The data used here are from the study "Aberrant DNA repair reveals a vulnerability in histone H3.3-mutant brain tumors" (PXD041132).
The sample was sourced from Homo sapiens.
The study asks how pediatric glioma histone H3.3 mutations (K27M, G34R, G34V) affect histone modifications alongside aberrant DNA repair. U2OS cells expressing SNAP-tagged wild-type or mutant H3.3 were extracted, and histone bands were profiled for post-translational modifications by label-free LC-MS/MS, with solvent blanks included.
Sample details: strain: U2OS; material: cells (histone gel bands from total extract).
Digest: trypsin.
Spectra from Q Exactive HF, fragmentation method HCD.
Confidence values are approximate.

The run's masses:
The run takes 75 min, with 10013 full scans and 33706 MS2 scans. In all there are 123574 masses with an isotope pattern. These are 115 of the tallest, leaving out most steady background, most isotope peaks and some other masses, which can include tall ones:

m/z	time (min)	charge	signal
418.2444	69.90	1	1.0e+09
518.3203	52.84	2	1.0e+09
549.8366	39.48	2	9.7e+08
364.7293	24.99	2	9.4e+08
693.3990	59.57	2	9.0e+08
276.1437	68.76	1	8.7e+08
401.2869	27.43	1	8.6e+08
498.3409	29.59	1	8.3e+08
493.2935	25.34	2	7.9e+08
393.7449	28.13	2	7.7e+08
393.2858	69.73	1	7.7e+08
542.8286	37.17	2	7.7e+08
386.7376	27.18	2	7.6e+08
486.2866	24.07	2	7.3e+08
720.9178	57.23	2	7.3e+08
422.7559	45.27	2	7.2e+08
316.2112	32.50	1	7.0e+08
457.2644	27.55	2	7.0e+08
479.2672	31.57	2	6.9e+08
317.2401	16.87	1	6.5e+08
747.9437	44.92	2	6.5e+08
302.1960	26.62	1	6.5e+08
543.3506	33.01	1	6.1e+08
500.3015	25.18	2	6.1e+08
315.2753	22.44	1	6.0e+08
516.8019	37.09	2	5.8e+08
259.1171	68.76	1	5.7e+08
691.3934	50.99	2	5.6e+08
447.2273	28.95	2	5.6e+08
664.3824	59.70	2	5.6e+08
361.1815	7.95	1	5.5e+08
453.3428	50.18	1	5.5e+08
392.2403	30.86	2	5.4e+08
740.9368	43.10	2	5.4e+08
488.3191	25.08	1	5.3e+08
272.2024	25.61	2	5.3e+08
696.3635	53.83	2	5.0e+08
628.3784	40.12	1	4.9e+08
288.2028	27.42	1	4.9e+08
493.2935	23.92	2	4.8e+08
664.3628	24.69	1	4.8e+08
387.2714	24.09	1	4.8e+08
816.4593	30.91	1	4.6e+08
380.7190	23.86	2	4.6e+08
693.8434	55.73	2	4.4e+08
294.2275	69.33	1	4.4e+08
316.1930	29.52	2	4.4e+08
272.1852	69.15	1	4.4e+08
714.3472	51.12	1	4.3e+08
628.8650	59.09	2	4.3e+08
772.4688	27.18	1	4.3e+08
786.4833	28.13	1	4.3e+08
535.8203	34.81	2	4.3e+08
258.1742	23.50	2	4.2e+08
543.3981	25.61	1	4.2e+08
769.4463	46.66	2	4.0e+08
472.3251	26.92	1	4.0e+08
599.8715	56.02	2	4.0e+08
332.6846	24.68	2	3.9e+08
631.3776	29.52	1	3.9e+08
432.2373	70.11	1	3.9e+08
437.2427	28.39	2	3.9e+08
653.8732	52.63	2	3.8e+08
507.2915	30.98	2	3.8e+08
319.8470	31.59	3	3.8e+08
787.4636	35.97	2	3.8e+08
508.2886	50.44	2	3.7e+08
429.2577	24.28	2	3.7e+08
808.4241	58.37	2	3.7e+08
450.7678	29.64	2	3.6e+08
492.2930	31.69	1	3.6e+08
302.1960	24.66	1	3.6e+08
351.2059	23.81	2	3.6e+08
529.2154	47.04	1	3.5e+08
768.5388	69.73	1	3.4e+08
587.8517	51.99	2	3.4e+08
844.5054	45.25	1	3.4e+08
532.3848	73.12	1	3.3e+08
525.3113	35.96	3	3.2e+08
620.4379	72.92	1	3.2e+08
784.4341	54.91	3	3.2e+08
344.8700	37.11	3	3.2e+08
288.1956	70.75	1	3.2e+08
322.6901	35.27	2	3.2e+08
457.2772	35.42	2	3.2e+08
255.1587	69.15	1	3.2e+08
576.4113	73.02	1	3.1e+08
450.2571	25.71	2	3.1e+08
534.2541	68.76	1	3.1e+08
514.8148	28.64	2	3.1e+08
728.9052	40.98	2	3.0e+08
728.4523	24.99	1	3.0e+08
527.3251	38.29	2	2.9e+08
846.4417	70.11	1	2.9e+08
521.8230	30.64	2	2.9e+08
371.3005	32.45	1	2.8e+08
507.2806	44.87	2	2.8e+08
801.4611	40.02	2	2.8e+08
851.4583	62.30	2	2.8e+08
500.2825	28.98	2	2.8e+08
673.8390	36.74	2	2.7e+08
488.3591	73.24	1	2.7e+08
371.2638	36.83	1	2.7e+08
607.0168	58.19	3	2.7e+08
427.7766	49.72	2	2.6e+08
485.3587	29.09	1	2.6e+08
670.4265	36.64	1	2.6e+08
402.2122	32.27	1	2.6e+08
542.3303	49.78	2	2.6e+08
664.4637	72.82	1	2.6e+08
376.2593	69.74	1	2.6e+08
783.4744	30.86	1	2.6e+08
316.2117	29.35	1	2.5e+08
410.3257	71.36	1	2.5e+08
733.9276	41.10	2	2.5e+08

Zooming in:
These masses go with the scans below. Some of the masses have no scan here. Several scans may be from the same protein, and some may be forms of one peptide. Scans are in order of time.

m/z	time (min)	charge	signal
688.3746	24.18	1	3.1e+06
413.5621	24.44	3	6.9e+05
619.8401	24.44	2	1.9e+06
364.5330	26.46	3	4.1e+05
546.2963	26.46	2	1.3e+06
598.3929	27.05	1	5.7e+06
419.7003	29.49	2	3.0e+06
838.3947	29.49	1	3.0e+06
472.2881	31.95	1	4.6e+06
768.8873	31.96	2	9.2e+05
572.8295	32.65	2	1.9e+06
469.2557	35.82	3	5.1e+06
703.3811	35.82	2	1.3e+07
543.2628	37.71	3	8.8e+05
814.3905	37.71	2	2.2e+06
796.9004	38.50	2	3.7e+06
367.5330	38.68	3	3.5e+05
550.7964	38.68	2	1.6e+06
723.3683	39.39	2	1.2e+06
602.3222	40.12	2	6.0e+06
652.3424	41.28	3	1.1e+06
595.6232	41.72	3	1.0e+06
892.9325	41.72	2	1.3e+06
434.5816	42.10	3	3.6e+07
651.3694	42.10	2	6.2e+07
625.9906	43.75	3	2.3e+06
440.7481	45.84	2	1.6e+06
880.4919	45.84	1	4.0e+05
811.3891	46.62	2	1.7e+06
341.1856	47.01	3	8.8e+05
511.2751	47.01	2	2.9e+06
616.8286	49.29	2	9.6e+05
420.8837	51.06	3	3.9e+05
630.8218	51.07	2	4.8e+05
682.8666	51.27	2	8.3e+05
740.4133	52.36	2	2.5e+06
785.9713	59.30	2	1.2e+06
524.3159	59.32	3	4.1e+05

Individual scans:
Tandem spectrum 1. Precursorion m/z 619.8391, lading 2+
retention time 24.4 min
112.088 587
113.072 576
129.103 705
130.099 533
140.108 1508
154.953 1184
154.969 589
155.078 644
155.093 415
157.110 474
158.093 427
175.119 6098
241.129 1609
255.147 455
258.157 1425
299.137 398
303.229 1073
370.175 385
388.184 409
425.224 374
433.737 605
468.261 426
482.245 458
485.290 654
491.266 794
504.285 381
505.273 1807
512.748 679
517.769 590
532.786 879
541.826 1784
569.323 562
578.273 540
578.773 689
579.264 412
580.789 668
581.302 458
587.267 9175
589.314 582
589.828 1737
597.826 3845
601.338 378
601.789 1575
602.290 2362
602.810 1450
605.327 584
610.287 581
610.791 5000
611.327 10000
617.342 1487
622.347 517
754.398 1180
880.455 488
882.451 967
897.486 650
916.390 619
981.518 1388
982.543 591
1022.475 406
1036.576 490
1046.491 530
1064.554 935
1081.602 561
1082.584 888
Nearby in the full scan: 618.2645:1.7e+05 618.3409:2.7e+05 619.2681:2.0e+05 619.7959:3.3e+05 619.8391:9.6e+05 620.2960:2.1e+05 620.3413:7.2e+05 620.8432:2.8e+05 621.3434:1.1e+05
Peak identities: 175.12 (y1) | 617.34 (y5) | 754.40 (y6) | 882.45 (y7) | 981.52 (y8) | 491.27 (y8++) | 569.32 (y9++) | 258.16 (b2) | 485.29 (b4) | 622.35 (b5) | 880.46 (b8) | 1064.55 (b9) | 532.79 (b9++) | 157.11 (y1-H2O) | 158.09 (y1-NH3) | 241.13 (b2-NH3) | 468.26 (b4-NH3) | 605.33 (b5-NH3) | 611.33 (prec-NH3++) | 112.09 (immonium R-NH3)
Leading candidate: TRVQHGSNK(prop)R - very likely
Source protein: Large ribosomal subunit protein uL23m (MRPL23, Q16540)

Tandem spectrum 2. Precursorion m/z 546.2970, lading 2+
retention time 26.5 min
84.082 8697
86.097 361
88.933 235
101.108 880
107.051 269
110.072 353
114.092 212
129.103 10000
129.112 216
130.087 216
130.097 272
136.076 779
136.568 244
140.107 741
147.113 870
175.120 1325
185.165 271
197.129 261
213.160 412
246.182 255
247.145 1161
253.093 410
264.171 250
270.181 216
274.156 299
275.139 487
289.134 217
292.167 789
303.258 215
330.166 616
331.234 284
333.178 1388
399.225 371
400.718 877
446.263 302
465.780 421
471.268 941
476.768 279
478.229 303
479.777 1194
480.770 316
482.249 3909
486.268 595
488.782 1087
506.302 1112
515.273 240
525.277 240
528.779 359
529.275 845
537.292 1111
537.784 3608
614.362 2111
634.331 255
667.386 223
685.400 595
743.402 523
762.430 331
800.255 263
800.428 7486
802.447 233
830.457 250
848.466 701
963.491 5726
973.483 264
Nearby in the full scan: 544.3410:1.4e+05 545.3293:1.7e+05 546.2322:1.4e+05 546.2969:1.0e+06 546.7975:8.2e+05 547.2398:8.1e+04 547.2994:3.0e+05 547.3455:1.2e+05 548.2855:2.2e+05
Peak identities: 330.17 (y3) | 486.27 (y4) | 614.36 (y5) | 743.40 (y6) | 800.43 (y7) | 400.72 (y7++) | 963.49 (y8) | 482.25 (y8++) | 292.17 (b2) | 478.23 (b4) | 762.43 (b6) | 479.78 (b8++) | 274.16 (b2-H2O) | 275.14 (b2-NH3) | 471.27 (b8-NH3++) | 101.11 (a1) | 264.17 (a2) | 537.29 (prec-H2O++) | 537.78 (prec-NH3++) | 197.13 (PV internal) | 84.08 (immonium K-NH3) | 129.11 (immonium R) | 136.08 (immonium Y)
Leading candidate: KYGEKRPVD - near certain
Source protein: Ubiquitin-conjugating enzyme E2 L3 (UBE2L3, P68036) (or a close relative)

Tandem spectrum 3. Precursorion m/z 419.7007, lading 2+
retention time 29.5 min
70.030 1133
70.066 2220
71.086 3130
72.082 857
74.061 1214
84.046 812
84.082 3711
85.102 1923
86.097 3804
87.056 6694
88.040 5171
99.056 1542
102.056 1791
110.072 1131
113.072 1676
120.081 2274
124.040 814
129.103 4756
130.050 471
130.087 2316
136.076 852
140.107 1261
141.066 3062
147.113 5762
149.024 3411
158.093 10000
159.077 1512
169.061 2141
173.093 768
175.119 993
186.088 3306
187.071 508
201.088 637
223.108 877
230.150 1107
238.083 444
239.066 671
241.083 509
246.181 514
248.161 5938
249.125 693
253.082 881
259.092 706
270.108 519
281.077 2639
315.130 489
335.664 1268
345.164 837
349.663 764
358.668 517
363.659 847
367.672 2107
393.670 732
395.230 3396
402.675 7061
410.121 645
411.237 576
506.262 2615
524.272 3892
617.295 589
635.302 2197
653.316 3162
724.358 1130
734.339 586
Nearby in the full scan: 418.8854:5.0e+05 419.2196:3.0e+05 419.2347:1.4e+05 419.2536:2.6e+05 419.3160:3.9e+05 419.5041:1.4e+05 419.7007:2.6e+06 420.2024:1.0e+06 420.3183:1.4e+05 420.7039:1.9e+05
Peak identities: 147.11 (y1) | 248.16 (y2) | 395.23 (y3) | 524.27 (y4) | 653.32 (y5) | 724.36 (y6) | 186.09 (b2) | 315.13 (b3) | 129.10 (y1-H2O) | 130.09 (y1-NH3) | 230.15 (y2-H2O) | 506.26 (y4-H2O) | 635.30 (y5-H2O) | 169.06 (b2-NH3) | 87.06 (a1) | 158.09 (a2) | 173.09 (AE-CO internal) | 201.09 (AE internal) | 241.08 (EE-H2O internal) | 249.13 (FT internal) | 259.09 (EE internal) | 74.06 (immonium T) | 84.05 (immonium E-H2O) | 84.08 (immonium K-NH3) | 102.06 (immonium E) | 120.08 (immonium F)
Leading candidate: NAEEFTK - near certain
Source protein: Ubiquitin-conjugating enzyme E2 L3 (UBE2L3, P68036) (or a close relative)

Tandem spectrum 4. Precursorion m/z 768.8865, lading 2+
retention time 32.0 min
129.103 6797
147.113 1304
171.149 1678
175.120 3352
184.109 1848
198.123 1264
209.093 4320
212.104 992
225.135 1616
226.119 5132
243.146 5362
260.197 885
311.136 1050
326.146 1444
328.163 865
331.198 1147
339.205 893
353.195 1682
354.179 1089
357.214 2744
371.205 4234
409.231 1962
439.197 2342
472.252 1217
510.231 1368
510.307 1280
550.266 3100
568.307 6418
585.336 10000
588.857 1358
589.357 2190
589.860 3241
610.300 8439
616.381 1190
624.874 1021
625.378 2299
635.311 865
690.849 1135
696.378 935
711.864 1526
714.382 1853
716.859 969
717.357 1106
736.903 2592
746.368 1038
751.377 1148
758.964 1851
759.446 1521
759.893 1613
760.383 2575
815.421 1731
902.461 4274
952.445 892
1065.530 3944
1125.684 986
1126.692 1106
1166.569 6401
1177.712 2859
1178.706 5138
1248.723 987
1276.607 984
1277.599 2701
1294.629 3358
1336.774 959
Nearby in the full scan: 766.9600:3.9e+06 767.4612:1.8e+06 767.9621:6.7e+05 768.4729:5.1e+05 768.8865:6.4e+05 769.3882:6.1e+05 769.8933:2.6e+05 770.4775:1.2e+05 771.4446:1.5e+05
Peak identities: 147.11 (y1) | 260.20 (y2) | 585.34 (y5) | 714.38 (y6) | 815.42 (y7) | 902.46 (y8) | 1065.53 (y9) | 1166.57 (y10) | 1294.63 (y11) | 711.86 (y12++) | 243.15 (b2) | 371.21 (b3) | 472.25 (b4) | 635.31 (b5) | 952.45 (b8) | 129.10 (y1-H2O) | 357.21 (y3-NH3) | 568.31 (y5-NH3) | 696.38 (y6-H2O) | 1276.61 (y11-H2O) | 225.14 (b2-H2O) | 226.12 (b2-NH3) | 353.20 (b3-H2O) | 354.18 (b3-NH3) | 759.89 (prec-H2O++) | 760.38 (prec-NH3++) | 184.11 (PN-CO internal) | 212.10 (PN internal) | 326.15 (PNN internal)
Leading candidate: NKQTYSTEPNNLK - near certain
Source protein: Large ribosomal subunit protein eL28 (RPL28, P46779)

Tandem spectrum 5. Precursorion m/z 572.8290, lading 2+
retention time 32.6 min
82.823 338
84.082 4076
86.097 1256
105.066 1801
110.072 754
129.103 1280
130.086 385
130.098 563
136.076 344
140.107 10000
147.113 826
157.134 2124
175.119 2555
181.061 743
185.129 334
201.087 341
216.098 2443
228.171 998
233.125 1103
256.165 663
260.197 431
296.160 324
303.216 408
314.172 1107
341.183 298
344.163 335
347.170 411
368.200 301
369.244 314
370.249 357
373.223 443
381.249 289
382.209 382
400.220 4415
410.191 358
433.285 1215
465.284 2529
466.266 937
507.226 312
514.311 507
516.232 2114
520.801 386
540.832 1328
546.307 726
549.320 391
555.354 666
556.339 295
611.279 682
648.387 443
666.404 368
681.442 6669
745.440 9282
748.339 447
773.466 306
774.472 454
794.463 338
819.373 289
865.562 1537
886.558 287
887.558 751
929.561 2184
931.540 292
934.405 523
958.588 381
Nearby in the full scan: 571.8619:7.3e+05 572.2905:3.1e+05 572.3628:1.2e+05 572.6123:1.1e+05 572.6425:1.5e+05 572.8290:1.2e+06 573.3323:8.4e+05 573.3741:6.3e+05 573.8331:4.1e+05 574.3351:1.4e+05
Peak identities: 175.12 (y1) | 303.22 (y2) | 549.32 (y4) | 648.39 (y5) | 745.44 (y6) | 373.22 (y6++) | 929.56 (y7) | 465.28 (y7++) | 216.10 (b2) | 400.22 (b3) | 681.44 (y6-CH4SO) | 865.56 (y7-CH4SO) | 433.29 (y7-CH4SO++) | 520.80 (y8-NH3++) | 382.21 (b3-H2O) | 540.83 (prec-CH4SO++) | 344.16 (PVM(ox) internal) | 381.25 (K(prop)PV internal) | 84.08 (immonium K-NH3)
Leading candidate: SQK(prop)PVM(ox)VKR - very likely
Source protein: Large ribosomal subunit protein eL28 (RPL28, P46779)

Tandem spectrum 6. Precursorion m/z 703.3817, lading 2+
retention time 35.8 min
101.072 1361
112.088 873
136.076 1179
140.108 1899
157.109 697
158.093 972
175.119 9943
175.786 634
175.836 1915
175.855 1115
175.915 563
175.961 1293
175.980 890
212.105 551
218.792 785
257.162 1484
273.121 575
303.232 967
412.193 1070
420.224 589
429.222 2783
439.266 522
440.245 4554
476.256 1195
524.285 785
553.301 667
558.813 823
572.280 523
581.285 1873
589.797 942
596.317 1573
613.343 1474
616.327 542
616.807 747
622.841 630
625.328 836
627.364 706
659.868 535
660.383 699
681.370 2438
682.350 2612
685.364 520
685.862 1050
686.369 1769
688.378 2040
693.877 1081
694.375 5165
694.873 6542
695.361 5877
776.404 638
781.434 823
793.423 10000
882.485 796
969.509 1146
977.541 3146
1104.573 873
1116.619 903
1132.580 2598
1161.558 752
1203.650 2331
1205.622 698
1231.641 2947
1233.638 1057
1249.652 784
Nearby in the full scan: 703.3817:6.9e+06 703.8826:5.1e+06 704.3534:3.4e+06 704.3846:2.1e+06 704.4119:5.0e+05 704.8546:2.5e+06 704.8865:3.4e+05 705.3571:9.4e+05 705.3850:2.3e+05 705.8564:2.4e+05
Peak identities: 175.12 (y1) | 524.29 (y4) | 625.33 (y5) | 793.42 (y7) | 977.54 (y8) | 659.87 (y11++) | 273.12 (b3) | 429.22 (b4) | 613.34 (b5) | 781.43 (b7) | 882.49 (b8) | 969.51 (b9) | 1132.58 (b10) | 1231.64 (b11) | 616.33 (b11++) | 157.11 (y1-H2O) | 158.09 (y1-NH3) | 257.16 (y2-NH3) | 420.22 (y3-NH3) | 776.40 (y7-NH3) | 1116.62 (y9-NH3) | 558.81 (y9-NH3++) | 622.84 (y10-NH3++) | 412.19 (b4-NH3) | 596.32 (b5-NH3) | 476.26 (b9-H2O++) | 1203.65 (a11) | 694.38 (prec-H2O++) | 694.87 (prec-NH3++) | 101.07 (immonium Q) | 112.09 (immonium R-NH3) | 136.08 (immonium Y)
Leading candidate: SGQRK(prop)PATSYVR - very likely
Source protein: Large ribosomal subunit protein eL28 (RPL28, P46779)

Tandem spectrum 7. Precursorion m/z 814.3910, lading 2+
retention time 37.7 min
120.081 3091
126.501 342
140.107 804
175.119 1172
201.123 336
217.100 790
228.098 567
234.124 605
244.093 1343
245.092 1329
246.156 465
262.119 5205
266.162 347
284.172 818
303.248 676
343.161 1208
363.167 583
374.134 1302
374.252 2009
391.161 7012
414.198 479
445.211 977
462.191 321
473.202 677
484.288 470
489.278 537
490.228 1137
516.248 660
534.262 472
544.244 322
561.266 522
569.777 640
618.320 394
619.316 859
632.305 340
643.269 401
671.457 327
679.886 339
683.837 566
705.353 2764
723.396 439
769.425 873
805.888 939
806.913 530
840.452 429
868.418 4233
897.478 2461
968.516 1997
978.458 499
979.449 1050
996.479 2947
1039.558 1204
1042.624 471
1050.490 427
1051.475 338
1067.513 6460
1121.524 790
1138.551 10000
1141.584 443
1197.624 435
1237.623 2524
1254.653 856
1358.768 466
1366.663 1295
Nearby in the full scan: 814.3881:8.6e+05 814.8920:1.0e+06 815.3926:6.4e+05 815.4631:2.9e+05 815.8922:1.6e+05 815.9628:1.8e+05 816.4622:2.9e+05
Peak identities: 175.12 (y1) | 246.16 (y2) | 374.25 (y3) | 489.28 (y4) | 618.32 (y5) | 705.35 (y6) | 868.42 (y7) | 996.48 (y8) | 1067.51 (y9) | 534.26 (y9++) | 1138.55 (y10) | 569.78 (y10++) | 1237.62 (y11) | 619.32 (y11++) | 1366.66 (y12) | 683.84 (y12++) | 262.12 (b2) | 391.16 (b3) | 490.23 (b4) | 561.27 (b5) | 632.31 (b6) | 978.46 (y8-H2O) | 979.45 (y8-NH3) | 1050.49 (y9-NH3) | 1121.52 (y10-NH3) | 245.09 (b2-NH3) | 374.13 (b3-NH3) | 473.20 (b4-NH3) | 544.24 (b5-NH3) | 234.12 (a2) | 363.17 (a3) | 244.09 (NE internal) | 343.16 (NEV internal) | 414.20 (NEVA internal) | 120.08 (immonium F)
Leading candidate: FNEVAAQYSEDKAR - near certain
Source protein: Peptidyl-prolyl cis-trans isomerase NIMA-interacting 4 (PIN4, Q9Y237)

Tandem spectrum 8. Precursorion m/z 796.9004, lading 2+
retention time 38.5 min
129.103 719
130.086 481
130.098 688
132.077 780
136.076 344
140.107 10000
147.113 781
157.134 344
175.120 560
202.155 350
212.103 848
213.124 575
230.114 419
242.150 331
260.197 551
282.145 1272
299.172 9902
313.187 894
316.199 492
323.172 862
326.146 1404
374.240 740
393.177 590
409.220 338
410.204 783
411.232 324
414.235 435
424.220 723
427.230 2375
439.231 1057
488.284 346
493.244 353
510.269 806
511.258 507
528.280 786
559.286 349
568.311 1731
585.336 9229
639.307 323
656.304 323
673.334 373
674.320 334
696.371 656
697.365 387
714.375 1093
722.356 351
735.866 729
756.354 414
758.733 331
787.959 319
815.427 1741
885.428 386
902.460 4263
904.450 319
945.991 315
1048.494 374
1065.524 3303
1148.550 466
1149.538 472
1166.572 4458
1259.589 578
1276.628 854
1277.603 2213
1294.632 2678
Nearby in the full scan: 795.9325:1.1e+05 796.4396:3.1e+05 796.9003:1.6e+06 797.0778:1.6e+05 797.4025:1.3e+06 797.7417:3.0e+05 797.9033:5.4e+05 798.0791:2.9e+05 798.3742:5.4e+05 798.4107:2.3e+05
Compared with scan 4, this peptide measures about 56.03 Da heavier. The peaks in common include that scan's y2, y5, y6, y7, y8, y9, y10 and y11. Shifted by that mass: scan 4's b2 to 299.17, b3 to 427.23, b4 to 528.28.
Peak identities: 147.11 (y1) | 260.20 (y2) | 374.24 (y3) | 488.28 (y4) | 585.34 (y5) | 714.38 (y6) | 815.43 (y7) | 902.46 (y8) | 1065.52 (y9) | 1166.57 (y10) | 1294.63 (y11) | 299.17 (b2) | 427.23 (b3) | 528.28 (b4) | 129.10 (y1-H2O) | 130.09 (y1-NH3) | 568.31 (y5-NH3) | 696.37 (y6-H2O) | 885.43 (y8-NH3) | 1048.49 (y9-NH3) | 1148.55 (y10-H2O) | 1149.54 (y10-NH3) | 1276.63 (y11-H2O) | 1277.60 (y11-NH3) | 639.31 (y11-NH3++) | 282.15 (b2-NH3) | 409.22 (b3-H2O) | 410.20 (b3-NH3) | 510.27 (b4-H2O) | 673.33 (b5-H2O) | 674.32 (b5-NH3) | 212.10 (PN internal) | 230.11 (QT internal) | 313.19 (K(prop)Q internal) | 326.15 (PNN internal) | 393.18 (QTY internal) | 414.24 (K(prop)QT internal) | 439.23 (PNNL internal) | 136.08 (immonium Y)
Leading candidate: NK(prop)QTYSTEPNNLK - very likely
Source protein: Large ribosomal subunit protein eL28 (RPL28, P46779)

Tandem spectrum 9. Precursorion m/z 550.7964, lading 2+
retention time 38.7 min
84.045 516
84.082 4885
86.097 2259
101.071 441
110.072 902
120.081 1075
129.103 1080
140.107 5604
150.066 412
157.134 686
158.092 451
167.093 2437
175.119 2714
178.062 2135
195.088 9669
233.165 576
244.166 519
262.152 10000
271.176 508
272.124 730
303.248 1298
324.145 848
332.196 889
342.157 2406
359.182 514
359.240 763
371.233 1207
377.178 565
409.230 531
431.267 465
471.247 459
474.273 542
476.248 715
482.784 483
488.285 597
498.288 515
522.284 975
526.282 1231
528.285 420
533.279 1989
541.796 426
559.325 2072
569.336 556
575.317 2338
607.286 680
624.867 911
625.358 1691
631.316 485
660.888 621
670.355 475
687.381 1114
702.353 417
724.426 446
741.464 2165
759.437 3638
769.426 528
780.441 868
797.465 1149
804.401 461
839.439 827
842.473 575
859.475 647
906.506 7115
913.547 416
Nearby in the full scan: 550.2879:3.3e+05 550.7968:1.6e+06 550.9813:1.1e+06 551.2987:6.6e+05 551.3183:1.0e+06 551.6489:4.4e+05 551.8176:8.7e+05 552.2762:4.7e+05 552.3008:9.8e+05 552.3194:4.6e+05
Peak identities: 175.12 (y1) | 262.15 (y2) | 377.18 (y3) | 476.25 (y4) | 575.32 (y5) | 759.44 (y6) | 906.51 (y7) | 522.28 (y8++) | 195.09 (b2) | 342.16 (b3) | 526.28 (b4) | 839.44 (b7) | 158.09 (y1-NH3) | 324.15 (b3-H2O) | 167.09 (a2) | 498.29 (a4) | 541.80 (prec-H2O++) | 332.20 (FK(prop) internal) | 431.27 (FK(prop)V internal) | 110.07 (immonium H) | 120.08 (immonium F)
Leading candidate: GHFK(prop)VVDSR - very likely
Source protein: pre-rRNA 2'-O-ribose RNA methyltransferase FTSJ3 (FTSJ3, Q8IY81)

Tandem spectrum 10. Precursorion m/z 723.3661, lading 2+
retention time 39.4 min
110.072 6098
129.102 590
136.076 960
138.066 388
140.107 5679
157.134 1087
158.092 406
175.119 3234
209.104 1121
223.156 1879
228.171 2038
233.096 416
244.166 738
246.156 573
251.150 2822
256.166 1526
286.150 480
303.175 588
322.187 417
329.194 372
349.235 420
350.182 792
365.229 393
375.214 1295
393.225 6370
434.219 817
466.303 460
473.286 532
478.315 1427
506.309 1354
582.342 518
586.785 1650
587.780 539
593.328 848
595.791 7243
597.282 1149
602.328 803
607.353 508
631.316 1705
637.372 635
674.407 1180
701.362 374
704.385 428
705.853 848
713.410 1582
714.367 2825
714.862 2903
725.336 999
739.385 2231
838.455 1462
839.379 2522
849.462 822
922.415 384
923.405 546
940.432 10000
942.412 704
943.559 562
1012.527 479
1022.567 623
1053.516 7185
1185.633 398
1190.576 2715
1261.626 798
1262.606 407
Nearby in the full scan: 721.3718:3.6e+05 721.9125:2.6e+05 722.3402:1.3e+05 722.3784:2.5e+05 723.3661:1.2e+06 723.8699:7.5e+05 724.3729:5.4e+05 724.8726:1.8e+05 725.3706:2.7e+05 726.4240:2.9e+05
Peak identities: 175.12 (y1) | 303.18 (y2) | 434.22 (y3) | 597.28 (y4) | 725.34 (y5) | 839.38 (y6) | 940.43 (y7) | 1053.52 (y8) | 1190.58 (y9) | 595.79 (y9++) | 631.32 (y10++) | 256.17 (b2) | 393.23 (b3) | 506.31 (b4) | 607.35 (b5) | 849.46 (b7) | 1012.53 (b8) | 158.09 (y1-NH3) | 286.15 (y2-NH3) | 922.42 (y7-H2O) | 923.41 (y7-NH3) | 586.79 (y9-H2O++) | 375.21 (b3-H2O) | 157.13 (a1) | 228.17 (a2) | 365.23 (a3) | 478.32 (a4) | 714.37 (prec-H2O++) | 714.86 (prec-NH3++) | 209.10 (AH internal) | 223.16 (HL-CO internal) | 251.15 (HL internal) | 322.19 (AHL internal) | 110.07 (immonium H) | 136.08 (immonium Y)
Leading candidate: K(prop)AHLTNQYMQR - very likely
Source protein: Polyadenylate-binding protein 4 (PABPC4, Q13310)

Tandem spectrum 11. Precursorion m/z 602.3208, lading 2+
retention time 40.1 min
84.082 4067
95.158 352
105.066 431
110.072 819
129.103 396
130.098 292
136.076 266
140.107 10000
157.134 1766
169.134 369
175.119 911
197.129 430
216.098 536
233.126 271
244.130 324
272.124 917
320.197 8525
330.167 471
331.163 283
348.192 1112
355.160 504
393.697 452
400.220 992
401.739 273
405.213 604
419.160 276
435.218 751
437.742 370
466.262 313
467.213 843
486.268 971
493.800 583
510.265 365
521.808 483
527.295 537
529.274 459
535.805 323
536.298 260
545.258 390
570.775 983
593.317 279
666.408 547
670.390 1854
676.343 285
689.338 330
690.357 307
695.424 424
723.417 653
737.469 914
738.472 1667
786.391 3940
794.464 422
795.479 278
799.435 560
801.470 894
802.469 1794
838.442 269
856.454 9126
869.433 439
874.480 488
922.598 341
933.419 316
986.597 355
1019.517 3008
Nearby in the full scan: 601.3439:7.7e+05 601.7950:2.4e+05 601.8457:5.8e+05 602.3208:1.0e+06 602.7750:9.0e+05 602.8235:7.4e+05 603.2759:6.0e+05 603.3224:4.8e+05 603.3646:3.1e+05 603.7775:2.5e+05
Compared with scan 2, this peptide measures about 112.05 Da heavier. Shared peaks include scan 2's y3 and y4. Moved by the same mass, divided by the ion's charge: that scan's b6 to 874.48, b8++ to 535.81.
Peak identities: 330.17 (y3) | 486.27 (y4) | 670.39 (y5) | 799.44 (y6) | 400.22 (y6++) | 856.45 (y7) | 1019.52 (y8) | 510.27 (y8++) | 348.19 (b2) | 405.21 (b3) | 874.48 (b6) | 437.74 (b6++) | 535.81 (b8++) | 838.44 (y7-H2O) | 331.16 (b2-NH3) | 527.30 (b8-NH3++) | 157.13 (a1) | 320.20 (a2) | 593.32 (prec-H2O++) | 169.13 (PV-CO internal) | 197.13 (PV internal) | 136.08 (immonium Y)
Leading candidate: K(prop)YGEK(prop)RPVD - very likely
Source protein: Ubiquitin-conjugating enzyme E2 L3 (UBE2L3, P68036) (or a close relative)

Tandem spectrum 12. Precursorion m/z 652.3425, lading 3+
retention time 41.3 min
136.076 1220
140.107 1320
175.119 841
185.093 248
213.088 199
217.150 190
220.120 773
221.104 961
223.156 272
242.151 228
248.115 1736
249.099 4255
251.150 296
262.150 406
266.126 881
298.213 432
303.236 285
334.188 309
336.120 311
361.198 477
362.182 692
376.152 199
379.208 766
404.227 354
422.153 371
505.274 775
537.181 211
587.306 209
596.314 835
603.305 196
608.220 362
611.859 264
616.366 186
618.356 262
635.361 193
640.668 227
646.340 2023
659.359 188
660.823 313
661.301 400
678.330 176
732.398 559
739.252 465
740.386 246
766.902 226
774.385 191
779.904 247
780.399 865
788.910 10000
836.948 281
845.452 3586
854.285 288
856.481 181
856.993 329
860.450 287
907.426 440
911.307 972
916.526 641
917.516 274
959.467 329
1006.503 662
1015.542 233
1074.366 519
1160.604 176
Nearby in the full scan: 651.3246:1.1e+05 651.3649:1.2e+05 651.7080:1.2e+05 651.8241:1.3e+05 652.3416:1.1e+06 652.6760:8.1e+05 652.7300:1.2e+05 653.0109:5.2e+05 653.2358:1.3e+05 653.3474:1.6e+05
Peak identities: 175.12 (y1) | 404.23 (y4) | 505.27 (y5) | 618.36 (y6) | 732.40 (y7) | 916.53 (y8) | 1160.60 (y10) | 740.39 (y12++) | 788.91 (y13++) | 845.45 (y14++) | 266.13 (b2) | 379.21 (b3) | 779.90 (y13-H2O++) | 780.40 (y13-NH3++) | 836.95 (y14-NH3++) | 248.12 (b2-H2O) | 249.10 (b2-NH3) | 361.20 (b3-H2O) | 362.18 (b3-NH3) | 603.31 (b9-H2O++) | 660.82 (b10-NH3++) | 646.34 (prec-H2O+++) | 223.16 (HI-CO internal) | 251.15 (HI internal) | 136.08 (immonium Y)
Leading candidate: QHIPYREDK(prop)NLTGTAR - very likely
Source protein: Casein kinase I isoform alpha (CSNK1A1, P48729)

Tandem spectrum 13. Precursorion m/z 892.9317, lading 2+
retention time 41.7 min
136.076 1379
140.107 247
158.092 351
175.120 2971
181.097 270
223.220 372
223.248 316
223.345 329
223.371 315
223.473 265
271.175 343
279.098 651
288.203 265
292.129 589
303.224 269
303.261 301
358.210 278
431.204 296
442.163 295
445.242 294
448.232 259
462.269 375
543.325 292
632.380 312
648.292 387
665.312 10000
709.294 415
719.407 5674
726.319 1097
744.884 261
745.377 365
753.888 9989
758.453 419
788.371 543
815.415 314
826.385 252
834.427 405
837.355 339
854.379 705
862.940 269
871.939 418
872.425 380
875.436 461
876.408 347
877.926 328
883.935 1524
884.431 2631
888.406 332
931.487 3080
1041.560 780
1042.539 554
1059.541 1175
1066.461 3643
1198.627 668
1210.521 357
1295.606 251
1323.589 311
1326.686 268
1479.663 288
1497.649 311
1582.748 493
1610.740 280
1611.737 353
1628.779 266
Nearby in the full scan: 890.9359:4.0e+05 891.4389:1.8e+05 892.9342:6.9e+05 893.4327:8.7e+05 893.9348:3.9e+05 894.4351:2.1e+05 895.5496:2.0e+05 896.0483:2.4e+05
Peak identities: 175.12 (y1) | 288.20 (y2) | 462.27 (y4) | 632.38 (y6) | 719.41 (y7) | 834.43 (y8) | 931.49 (y9) | 1059.54 (y10) | 753.89 (y13++) | 279.10 (b2) | 442.16 (b3) | 726.32 (b5) | 854.38 (b6) | 1066.46 (b8) | 1210.52 (b10) | 1323.59 (b11) | 1497.65 (b13) | 1610.74 (b14) | 158.09 (y1-NH3) | 271.18 (y2-NH3) | 358.21 (y3-NH3) | 445.24 (y4-NH3) | 1198.63 (y11-NH3) | 1326.69 (y12-NH3) | 744.88 (y13-H2O++) | 745.38 (y13-NH3++) | 709.29 (b5-NH3) | 837.36 (b6-NH3) | 1479.66 (b13-H2O) | 826.39 (a6) | 1295.61 (a11) | 1582.75 (a14) | 883.94 (prec-H2O++) | 884.43 (prec-NH3++) | 292.13 (YQ internal) | 448.23 (YQR internal) | 136.08 (immonium Y) | 1611.74 (b14 M+1)
Leading candidate: YDYQRQPDSGISSIR - near certain
Source protein: Dolichyl-diphosphooligosaccharide--protein glycosyltransferase subunit 1 (RPN1, P04843)

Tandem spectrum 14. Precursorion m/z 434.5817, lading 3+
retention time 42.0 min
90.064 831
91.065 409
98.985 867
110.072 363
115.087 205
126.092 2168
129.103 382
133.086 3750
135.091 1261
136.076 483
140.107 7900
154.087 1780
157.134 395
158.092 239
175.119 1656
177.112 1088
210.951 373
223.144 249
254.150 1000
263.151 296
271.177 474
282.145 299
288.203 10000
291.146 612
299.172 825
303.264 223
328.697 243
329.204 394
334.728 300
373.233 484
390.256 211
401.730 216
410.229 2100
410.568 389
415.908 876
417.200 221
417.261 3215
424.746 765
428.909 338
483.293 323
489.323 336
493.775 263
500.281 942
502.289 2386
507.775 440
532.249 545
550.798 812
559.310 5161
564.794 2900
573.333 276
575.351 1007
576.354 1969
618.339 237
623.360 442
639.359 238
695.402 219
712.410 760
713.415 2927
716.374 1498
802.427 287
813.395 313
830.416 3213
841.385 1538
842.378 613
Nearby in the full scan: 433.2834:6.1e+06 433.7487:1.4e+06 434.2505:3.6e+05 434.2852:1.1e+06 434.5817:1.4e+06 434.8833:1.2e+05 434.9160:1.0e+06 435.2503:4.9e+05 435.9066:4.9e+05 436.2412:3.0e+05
Peak identities: 175.12 (y1) | 288.20 (y2) | 500.28 (y4) | 328.70 (y5++) | 410.23 (y6++) | 502.29 (y7++) | 559.31 (y8++) | 299.17 (b2) | 483.29 (b3) | 401.73 (b5++) | 507.78 (b7++) | 158.09 (y1-NH3) | 639.36 (y5-NH3) | 802.43 (y6-NH3) | 493.78 (y7-NH3++) | 550.80 (y8-NH3++) | 282.15 (b2-NH3) | 157.13 (a1) | 271.18 (a2) | 428.91 (prec-NH3+++) | 532.25 (YRPD internal) | 618.34 (NK(prop)YR internal) | 136.08 (immonium Y)
Leading candidate: K(prop)NK(prop)YRPDLR - very likely
Source protein: Large ribosomal subunit protein eL28 (RPL28, P46779)

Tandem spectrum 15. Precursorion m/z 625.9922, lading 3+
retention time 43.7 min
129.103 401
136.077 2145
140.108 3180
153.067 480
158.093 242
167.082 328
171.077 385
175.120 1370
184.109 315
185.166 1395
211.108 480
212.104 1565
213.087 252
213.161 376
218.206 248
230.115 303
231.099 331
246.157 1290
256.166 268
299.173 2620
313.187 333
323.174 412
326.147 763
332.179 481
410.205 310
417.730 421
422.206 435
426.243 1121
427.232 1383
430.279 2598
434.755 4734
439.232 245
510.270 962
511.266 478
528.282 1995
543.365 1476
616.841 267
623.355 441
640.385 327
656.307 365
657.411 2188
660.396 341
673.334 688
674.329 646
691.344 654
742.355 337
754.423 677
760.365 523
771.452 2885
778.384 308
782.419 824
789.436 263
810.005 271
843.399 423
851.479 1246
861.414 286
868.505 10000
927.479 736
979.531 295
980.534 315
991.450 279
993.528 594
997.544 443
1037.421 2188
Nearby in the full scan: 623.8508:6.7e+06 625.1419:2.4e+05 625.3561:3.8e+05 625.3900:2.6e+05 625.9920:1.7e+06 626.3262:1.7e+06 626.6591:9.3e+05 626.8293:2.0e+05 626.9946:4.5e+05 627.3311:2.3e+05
Against scan 8, the neutral mass is about 283.17 Da heavier. Shared peaks include that scan's b2, b3 and b4. Moved by the same mass: that scan's y1 to 430.28 (y3 here), y2 to 543.37 (y4 here), y3 to 657.41 (y5 here), y4 to 771.45 (y6 here), y5 to 868.51 (y7 here).
Peak identities: 175.12 (y1) | 246.16 (y2) | 430.28 (y3) | 543.37 (y4) | 657.41 (y5) | 771.45 (y6) | 868.51 (y7) | 434.76 (y7++) | 997.54 (y8) | 299.17 (b2) | 427.23 (b3) | 528.28 (b4) | 691.34 (b5) | 778.38 (b6) | 158.09 (y1-NH3) | 640.39 (y5-NH3) | 754.42 (y6-NH3) | 851.48 (y7-NH3) | 426.24 (y7-NH3++) | 979.53 (y8-H2O) | 410.21 (b3-NH3) | 510.27 (b4-H2O) | 673.33 (b5-H2O) | 760.37 (b6-H2O) | 861.41 (b7-H2O) | 991.45 (b8-NH3) | 184.11 (PN-CO internal) | 212.10 (PN internal) | 213.09 (TE-H2O internal) | 230.12 (QT internal) | 231.10 (TE internal) | 256.17 (K(prop)A internal) | 313.19 (K(prop)Q internal) | 326.15 (PNN internal) | 439.23 (PNNL internal) | 623.36 (PNNLK(prop) internal) | 136.08 (immonium Y) | 980.53 (y8-H2O M+1)
Leading candidate: NK(prop)QTYSTEPNNLK(prop)AR - very likely
Source protein: Large ribosomal subunit protein eL28 (RPL28, P46779)

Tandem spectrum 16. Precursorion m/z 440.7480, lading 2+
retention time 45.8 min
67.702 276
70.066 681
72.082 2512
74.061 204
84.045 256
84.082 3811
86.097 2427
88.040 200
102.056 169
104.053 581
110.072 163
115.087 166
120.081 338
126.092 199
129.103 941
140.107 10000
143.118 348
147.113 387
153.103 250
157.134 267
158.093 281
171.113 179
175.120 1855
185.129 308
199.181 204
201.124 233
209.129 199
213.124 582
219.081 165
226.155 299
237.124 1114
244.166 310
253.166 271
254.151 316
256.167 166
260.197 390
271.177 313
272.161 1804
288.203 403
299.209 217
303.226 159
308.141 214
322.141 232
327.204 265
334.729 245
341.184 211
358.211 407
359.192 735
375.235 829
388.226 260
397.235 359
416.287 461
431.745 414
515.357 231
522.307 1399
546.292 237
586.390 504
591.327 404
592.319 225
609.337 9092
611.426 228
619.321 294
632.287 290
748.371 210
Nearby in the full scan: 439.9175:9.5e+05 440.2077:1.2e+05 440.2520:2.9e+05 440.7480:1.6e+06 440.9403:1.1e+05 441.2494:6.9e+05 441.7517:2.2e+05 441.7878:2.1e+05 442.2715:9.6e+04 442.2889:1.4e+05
Peak identities: 175.12 (y1) | 288.20 (y2) | 375.24 (y3) | 522.31 (y4) | 609.34 (y5) | 397.24 (y6++) | 272.16 (b2) | 359.19 (b3) | 158.09 (y1-NH3) | 271.18 (y2-NH3) | 358.21 (y3-NH3) | 591.33 (y5-H2O) | 388.23 (y6-H2O++) | 254.15 (b2-H2O) | 341.18 (b3-H2O) | 244.17 (a2) | 431.75 (prec-H2O++) | 201.12 (SL internal) | 322.14 (SFS internal) | 86.10 (immonium L/I) | 120.08 (immonium F)
Leading candidate: SK(prop)SFSLR - very likely
Source protein: LIM domain-containing protein 2 (LIMD2, Q9BT23)

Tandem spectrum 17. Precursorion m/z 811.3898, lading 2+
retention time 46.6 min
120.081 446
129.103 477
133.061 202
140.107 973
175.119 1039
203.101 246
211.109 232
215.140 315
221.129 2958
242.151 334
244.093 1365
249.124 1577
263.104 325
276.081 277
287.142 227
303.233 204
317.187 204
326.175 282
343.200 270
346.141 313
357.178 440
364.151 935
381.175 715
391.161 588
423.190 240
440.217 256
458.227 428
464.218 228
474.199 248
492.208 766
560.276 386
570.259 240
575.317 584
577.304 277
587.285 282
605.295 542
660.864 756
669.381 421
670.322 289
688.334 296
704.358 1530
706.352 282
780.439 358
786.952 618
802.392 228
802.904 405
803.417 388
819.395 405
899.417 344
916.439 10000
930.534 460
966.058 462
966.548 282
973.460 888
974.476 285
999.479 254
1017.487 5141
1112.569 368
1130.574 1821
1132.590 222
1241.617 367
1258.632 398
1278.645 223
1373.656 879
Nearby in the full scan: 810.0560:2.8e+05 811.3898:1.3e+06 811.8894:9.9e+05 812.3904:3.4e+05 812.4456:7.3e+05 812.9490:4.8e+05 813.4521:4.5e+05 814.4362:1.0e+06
Peak identities: 175.12 (y1) | 575.32 (y4) | 704.36 (y5) | 916.44 (y7) | 1017.49 (y8) | 1130.57 (y9) | 1258.63 (y10) | 1373.66 (y11) | 249.12 (b2) | 364.15 (b3) | 492.21 (b4) | 605.30 (b5) | 899.42 (y7-NH3) | 999.48 (y8-H2O) | 1112.57 (y9-H2O) | 346.14 (b3-H2O) | 474.20 (b4-H2O) | 587.29 (b5-H2O) | 688.33 (b6-H2O) | 221.13 (a2) | 464.22 (a4) | 802.39 (prec-H2O++) | 215.14 (LT internal) | 242.15 (QL internal) | 244.09 (DQ internal) | 263.10 (FD internal) | 343.20 (QLT internal) | 357.18 (DQL internal) | 391.16 (FDQ internal) | 458.23 (DQLT internal) | 120.08 (immonium F)
Leading candidate: TFDQLTPDESK(prop)ER - very likely
Source protein: Reticulocalbin-1 (RCN1, Q15293)

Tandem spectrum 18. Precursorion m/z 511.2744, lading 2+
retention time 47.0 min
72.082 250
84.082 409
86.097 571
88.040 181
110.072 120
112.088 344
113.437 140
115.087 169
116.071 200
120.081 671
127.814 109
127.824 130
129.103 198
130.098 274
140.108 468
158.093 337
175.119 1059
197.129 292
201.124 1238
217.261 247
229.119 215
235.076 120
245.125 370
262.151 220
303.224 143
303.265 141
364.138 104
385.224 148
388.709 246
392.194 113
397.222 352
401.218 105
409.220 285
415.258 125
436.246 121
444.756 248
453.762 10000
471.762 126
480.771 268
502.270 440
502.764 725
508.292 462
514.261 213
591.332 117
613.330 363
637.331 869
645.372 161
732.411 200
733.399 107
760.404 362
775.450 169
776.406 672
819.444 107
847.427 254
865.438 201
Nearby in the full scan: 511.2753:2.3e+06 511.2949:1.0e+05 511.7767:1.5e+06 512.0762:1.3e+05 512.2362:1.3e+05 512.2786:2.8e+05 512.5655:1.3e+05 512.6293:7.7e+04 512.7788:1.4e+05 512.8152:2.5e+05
Peak identities: 175.12 (y1) | 262.15 (y2) | 409.22 (y3) | 508.29 (y4) | 637.33 (y5) | 397.22 (y6++) | 453.76 (y7++) | 229.12 (b2) | 385.22 (b3) | 514.26 (b4) | 613.33 (b5) | 760.40 (b6) | 847.43 (b7) | 158.09 (y1-NH3) | 245.13 (y2-NH3) | 392.19 (y3-NH3) | 776.41 (y6-NH3) | 388.71 (y6-NH3++) | 444.76 (y7-H2O++) | 88.04 (a1) | 201.12 (a2) | 502.27 (prec-H2O++) | 502.76 (prec-NH3++) | 72.08 (immonium V) | 86.10 (immonium L/I) | 112.09 (immonium R-NH3) | 120.08 (immonium F)
Leading candidate: DLREVFSR - near certain
Source protein: Transformer-2 protein homolog alpha (TRA2A, Q13595)

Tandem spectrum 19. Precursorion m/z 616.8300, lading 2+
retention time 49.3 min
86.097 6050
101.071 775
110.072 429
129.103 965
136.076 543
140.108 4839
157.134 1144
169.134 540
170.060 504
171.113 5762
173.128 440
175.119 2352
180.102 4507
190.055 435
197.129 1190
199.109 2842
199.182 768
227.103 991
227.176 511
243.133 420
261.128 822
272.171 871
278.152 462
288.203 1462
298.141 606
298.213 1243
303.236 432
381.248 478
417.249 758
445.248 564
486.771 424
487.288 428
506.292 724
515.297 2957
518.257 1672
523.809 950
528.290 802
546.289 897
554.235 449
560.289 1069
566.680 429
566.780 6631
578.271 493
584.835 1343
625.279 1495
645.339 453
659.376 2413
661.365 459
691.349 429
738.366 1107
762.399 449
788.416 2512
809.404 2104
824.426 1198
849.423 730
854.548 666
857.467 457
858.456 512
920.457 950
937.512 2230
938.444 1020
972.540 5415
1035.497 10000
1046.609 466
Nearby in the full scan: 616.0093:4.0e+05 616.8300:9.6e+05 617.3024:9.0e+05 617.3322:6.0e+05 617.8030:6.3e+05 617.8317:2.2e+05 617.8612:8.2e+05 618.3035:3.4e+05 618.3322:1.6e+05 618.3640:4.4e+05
Peak identities: 175.12 (y1) | 288.20 (y2) | 417.25 (y3) | 546.29 (y4) | 659.38 (y5) | 788.42 (y6) | 972.54 (y7) | 486.77 (y7++) | 560.29 (y8++) | 261.13 (b2) | 445.25 (b3) | 528.29 (y8-CH4SO++) | 197.13 (b2-CH4SO) | 381.25 (b3-CH4SO) | 584.84 (prec-CH4SO++) | 86.10 (immonium L/I)
Leading candidate: LM(ox)K(prop)ELEEIR - very likely
Source protein: Ubiquitin-conjugating enzyme E2 L3 (UBE2L3, P68036) (or a close relative)

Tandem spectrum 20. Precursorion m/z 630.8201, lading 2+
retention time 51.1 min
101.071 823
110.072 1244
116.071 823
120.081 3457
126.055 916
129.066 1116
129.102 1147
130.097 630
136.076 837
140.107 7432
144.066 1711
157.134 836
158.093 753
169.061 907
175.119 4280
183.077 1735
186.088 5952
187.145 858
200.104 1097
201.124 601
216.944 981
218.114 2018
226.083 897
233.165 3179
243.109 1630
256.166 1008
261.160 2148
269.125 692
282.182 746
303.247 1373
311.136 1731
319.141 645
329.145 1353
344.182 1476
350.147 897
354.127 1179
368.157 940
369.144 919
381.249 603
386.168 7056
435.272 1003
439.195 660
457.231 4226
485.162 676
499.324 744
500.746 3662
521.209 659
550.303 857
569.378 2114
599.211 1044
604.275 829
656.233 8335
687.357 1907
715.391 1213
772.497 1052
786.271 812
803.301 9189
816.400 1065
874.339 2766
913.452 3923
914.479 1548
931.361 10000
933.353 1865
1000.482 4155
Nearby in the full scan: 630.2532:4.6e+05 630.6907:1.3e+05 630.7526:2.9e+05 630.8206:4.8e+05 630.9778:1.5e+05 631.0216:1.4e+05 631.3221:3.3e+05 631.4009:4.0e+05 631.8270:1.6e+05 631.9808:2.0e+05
Peak identities: 175.12 (y1) | 435.27 (y3) | 550.30 (y4) | 687.36 (y5) | 344.18 (y5++) | 816.40 (y6) | 913.45 (y7) | 457.23 (y7++) | 1000.48 (y8) | 500.75 (y8++) | 261.16 (b2) | 158.09 (y1-NH3) | 233.17 (a2) | 110.07 (immonium H) | 120.08 (immonium F)
Leading candidate: IFSPEHDIFR - near certain
Source protein: Long-chain specific acyl-CoA dehydrogenase, mitochondrial (ACADL, P28330)

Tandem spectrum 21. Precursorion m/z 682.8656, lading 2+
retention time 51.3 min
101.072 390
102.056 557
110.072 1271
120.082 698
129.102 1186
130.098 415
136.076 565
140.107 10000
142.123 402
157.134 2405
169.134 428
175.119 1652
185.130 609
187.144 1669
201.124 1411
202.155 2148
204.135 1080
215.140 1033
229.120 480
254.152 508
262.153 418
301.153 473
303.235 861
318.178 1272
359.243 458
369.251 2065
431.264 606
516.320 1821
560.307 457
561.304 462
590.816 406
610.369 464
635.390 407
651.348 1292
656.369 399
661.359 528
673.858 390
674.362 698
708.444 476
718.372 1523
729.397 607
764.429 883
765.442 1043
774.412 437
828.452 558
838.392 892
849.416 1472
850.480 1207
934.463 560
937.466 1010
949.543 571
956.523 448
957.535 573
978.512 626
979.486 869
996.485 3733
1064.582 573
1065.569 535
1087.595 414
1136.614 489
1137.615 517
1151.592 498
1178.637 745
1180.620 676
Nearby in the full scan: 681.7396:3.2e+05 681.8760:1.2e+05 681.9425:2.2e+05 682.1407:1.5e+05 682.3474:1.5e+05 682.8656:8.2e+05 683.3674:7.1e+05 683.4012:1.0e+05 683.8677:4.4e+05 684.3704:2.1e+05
Peak identities: 204.14 (y2) | 318.18 (y3) | 431.26 (y4) | 560.31 (y5) | 661.36 (y6) | 718.37 (y7) | 849.42 (y8) | 996.49 (y9) | 1180.62 (y10) | 369.25 (b2) | 516.32 (b3) | 934.46 (b7) | 129.10 (y1-H2O) | 301.15 (y3-NH3) | 157.13 (a1) | 673.86 (prec-H2O++) | 674.36 (prec-NH3++) | 102.06 (immonium E) | 120.08 (immonium F)
Leading candidate: K(prop)K(prop)FMGTELNGK - likely; or (prop)-KK(prop)FMGTELNGK - long shot
These differ only in where the modification sits.
Source protein: D-3-phosphoglycerate dehydrogenase (PHGDH, O43175)

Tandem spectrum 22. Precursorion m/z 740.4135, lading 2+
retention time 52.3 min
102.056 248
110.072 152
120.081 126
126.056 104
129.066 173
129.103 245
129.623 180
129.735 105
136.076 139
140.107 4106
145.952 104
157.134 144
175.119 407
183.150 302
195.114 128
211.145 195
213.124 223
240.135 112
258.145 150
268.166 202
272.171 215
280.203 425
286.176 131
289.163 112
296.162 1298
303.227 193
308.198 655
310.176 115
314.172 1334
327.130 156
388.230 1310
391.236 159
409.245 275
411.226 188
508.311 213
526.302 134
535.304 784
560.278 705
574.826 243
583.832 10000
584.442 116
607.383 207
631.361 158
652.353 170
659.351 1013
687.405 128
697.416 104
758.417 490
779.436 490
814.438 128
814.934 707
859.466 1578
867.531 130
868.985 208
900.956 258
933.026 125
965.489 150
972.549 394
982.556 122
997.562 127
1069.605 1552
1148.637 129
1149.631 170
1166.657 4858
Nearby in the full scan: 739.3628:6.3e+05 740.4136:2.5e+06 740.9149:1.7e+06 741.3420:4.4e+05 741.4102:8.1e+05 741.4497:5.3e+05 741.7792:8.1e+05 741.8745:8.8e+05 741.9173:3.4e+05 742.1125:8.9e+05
Peak identities: 175.12 (y1) | 289.16 (y3) | 388.23 (y4) | 560.28 (y6) | 659.35 (y7) | 758.42 (y8) | 859.47 (y9) | 972.55 (y10) | 1069.61 (y11) | 535.30 (y11++) | 1166.66 (y12) | 583.83 (y12++) | 314.17 (b2) | 411.23 (b3) | 526.30 (y11-H2O++) | 1148.64 (y12-H2O) | 1149.63 (y12-NH3) | 574.83 (y12-H2O++) | 296.16 (b2-H2O) | 102.06 (a1) | 286.18 (a2) | 183.15 (PI-CO internal) | 195.11 (PP internal) | 211.15 (PI internal) | 308.20 (PPI internal) | 409.25 (PPIT internal) | 508.31 (PPITV internal) | 607.38 (PPITVV internal)
Leading candidate: EK(prop)PPITVVGDVGGR - very likely
Source protein: Phosphoribosyl pyrophosphate synthase-associated protein 1 (PRPSAP1, Q14558) (or a close relative)

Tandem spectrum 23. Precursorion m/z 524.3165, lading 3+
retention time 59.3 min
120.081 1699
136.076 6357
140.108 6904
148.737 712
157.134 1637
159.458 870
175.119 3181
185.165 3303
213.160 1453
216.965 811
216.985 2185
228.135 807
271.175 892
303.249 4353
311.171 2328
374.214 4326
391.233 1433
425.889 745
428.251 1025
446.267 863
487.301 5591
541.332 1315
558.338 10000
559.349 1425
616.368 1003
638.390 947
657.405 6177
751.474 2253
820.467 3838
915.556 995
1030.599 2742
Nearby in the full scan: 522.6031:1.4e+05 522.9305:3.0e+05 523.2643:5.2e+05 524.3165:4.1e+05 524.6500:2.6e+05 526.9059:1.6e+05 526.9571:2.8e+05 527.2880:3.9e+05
Peak identities: 175.12 (y1) | 374.21 (y3) | 487.30 (y4) | 558.34 (y5) | 657.41 (y6) | 820.47 (y7) | 1030.60 (y9) | 213.16 (b2) | 541.33 (b5) | 271.18 (b5++) | 638.39 (b6) | 751.47 (b7) | 185.17 (a2) | 428.25 (VGSK(prop) internal) | 136.08 (immonium Y)
Leading candidate: IVGSK(prop)PLYVALAQR - very likely
Source protein: Polyadenylate-binding protein 4 (PABPC4, Q13310)

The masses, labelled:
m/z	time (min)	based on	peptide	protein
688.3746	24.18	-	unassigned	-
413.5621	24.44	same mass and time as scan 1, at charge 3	TRVQHGSNK(prop)R	MRPL23
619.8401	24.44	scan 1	TRVQHGSNK(prop)R	MRPL23
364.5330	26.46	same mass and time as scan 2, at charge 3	KYGEKRPVD	UBE2L3 (or a close relative)
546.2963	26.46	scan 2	KYGEKRPVD	UBE2L3 (or a close relative)
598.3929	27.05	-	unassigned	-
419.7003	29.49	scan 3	NAEEFTK	UBE2L3 (or a close relative)
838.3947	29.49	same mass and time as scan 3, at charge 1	NAEEFTK	UBE2L3 (or a close relative)
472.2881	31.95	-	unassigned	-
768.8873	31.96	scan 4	NKQTYSTEPNNLK	RPL28
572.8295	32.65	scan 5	SQK(prop)PVM(ox)VKR	RPL28
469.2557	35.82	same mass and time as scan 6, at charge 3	SGQRK(prop)PATSYVR	RPL28
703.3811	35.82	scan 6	SGQRK(prop)PATSYVR	RPL28
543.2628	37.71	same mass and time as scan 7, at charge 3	FNEVAAQYSEDKAR	PIN4
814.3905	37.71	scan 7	FNEVAAQYSEDKAR	PIN4
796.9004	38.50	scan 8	NK(prop)QTYSTEPNNLK	RPL28
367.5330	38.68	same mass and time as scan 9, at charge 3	GHFK(prop)VVDSR	FTSJ3
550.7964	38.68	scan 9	GHFK(prop)VVDSR	FTSJ3
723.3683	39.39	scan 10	K(prop)AHLTNQYMQR	PABPC4
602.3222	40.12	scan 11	K(prop)YGEK(prop)RPVD	UBE2L3 (or a close relative)
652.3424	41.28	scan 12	QHIPYREDK(prop)NLTGTAR	CSNK1A1
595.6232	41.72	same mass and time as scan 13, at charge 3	YDYQRQPDSGISSIR	RPN1
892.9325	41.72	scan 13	YDYQRQPDSGISSIR	RPN1
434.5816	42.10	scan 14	K(prop)NK(prop)YRPDLR	RPL28
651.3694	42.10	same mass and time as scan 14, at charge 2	K(prop)NK(prop)YRPDLR	RPL28
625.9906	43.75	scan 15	NK(prop)QTYSTEPNNLK(prop)AR	RPL28
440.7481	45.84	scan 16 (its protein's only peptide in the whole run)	SK(prop)SFSLR	LIMD2 (rests on one peptide)
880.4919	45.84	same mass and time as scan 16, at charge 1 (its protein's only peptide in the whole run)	SK(prop)SFSLR	LIMD2 (rests on one peptide)
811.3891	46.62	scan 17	TFDQLTPDESK(prop)ER	RCN1
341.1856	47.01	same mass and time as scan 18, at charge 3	DLREVFSR	TRA2A
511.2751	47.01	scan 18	DLREVFSR	TRA2A
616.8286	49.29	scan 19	LM(ox)K(prop)ELEEIR	UBE2L3 (or a close relative)
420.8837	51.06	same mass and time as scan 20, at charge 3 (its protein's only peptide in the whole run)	IFSPEHDIFR	ACADL (rests on one peptide)
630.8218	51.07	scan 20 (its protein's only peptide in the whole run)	IFSPEHDIFR	ACADL (rests on one peptide)
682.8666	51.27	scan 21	K(prop)K(prop)FMGTELNGK (site uncertain)	PHGDH
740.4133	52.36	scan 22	EK(prop)PPITVVGDVGGR	PRPSAP1 (or a close relative)
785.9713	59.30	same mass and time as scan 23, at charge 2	IVGSK(prop)PLYVALAQR	PABPC4
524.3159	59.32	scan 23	IVGSK(prop)PLYVALAQR	PABPC4

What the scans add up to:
- Scans 2, 3, 11 and 19: 3 peptides of Ubiquitin-conjugating enzyme E2 L3 (UBE2L3, P68036). These scans cover residues 7-15 and 139-154 of its 154 residues. Each could also come from a close relative.
- Scans 4, 5, 6, 8, 14 and 15: 5 peptides of Large ribosomal subunit protein eL28 (RPL28, P46779). These scans cover residues 21-35, 68-79, 99-107 and 120-128 of its 137 residues.
- Scans 10 and 23: 2 peptides of Polyadenylate-binding protein 4 (PABPC4, Q13310). These scans cover residues 357-370 and 375-385 of its 644 residues.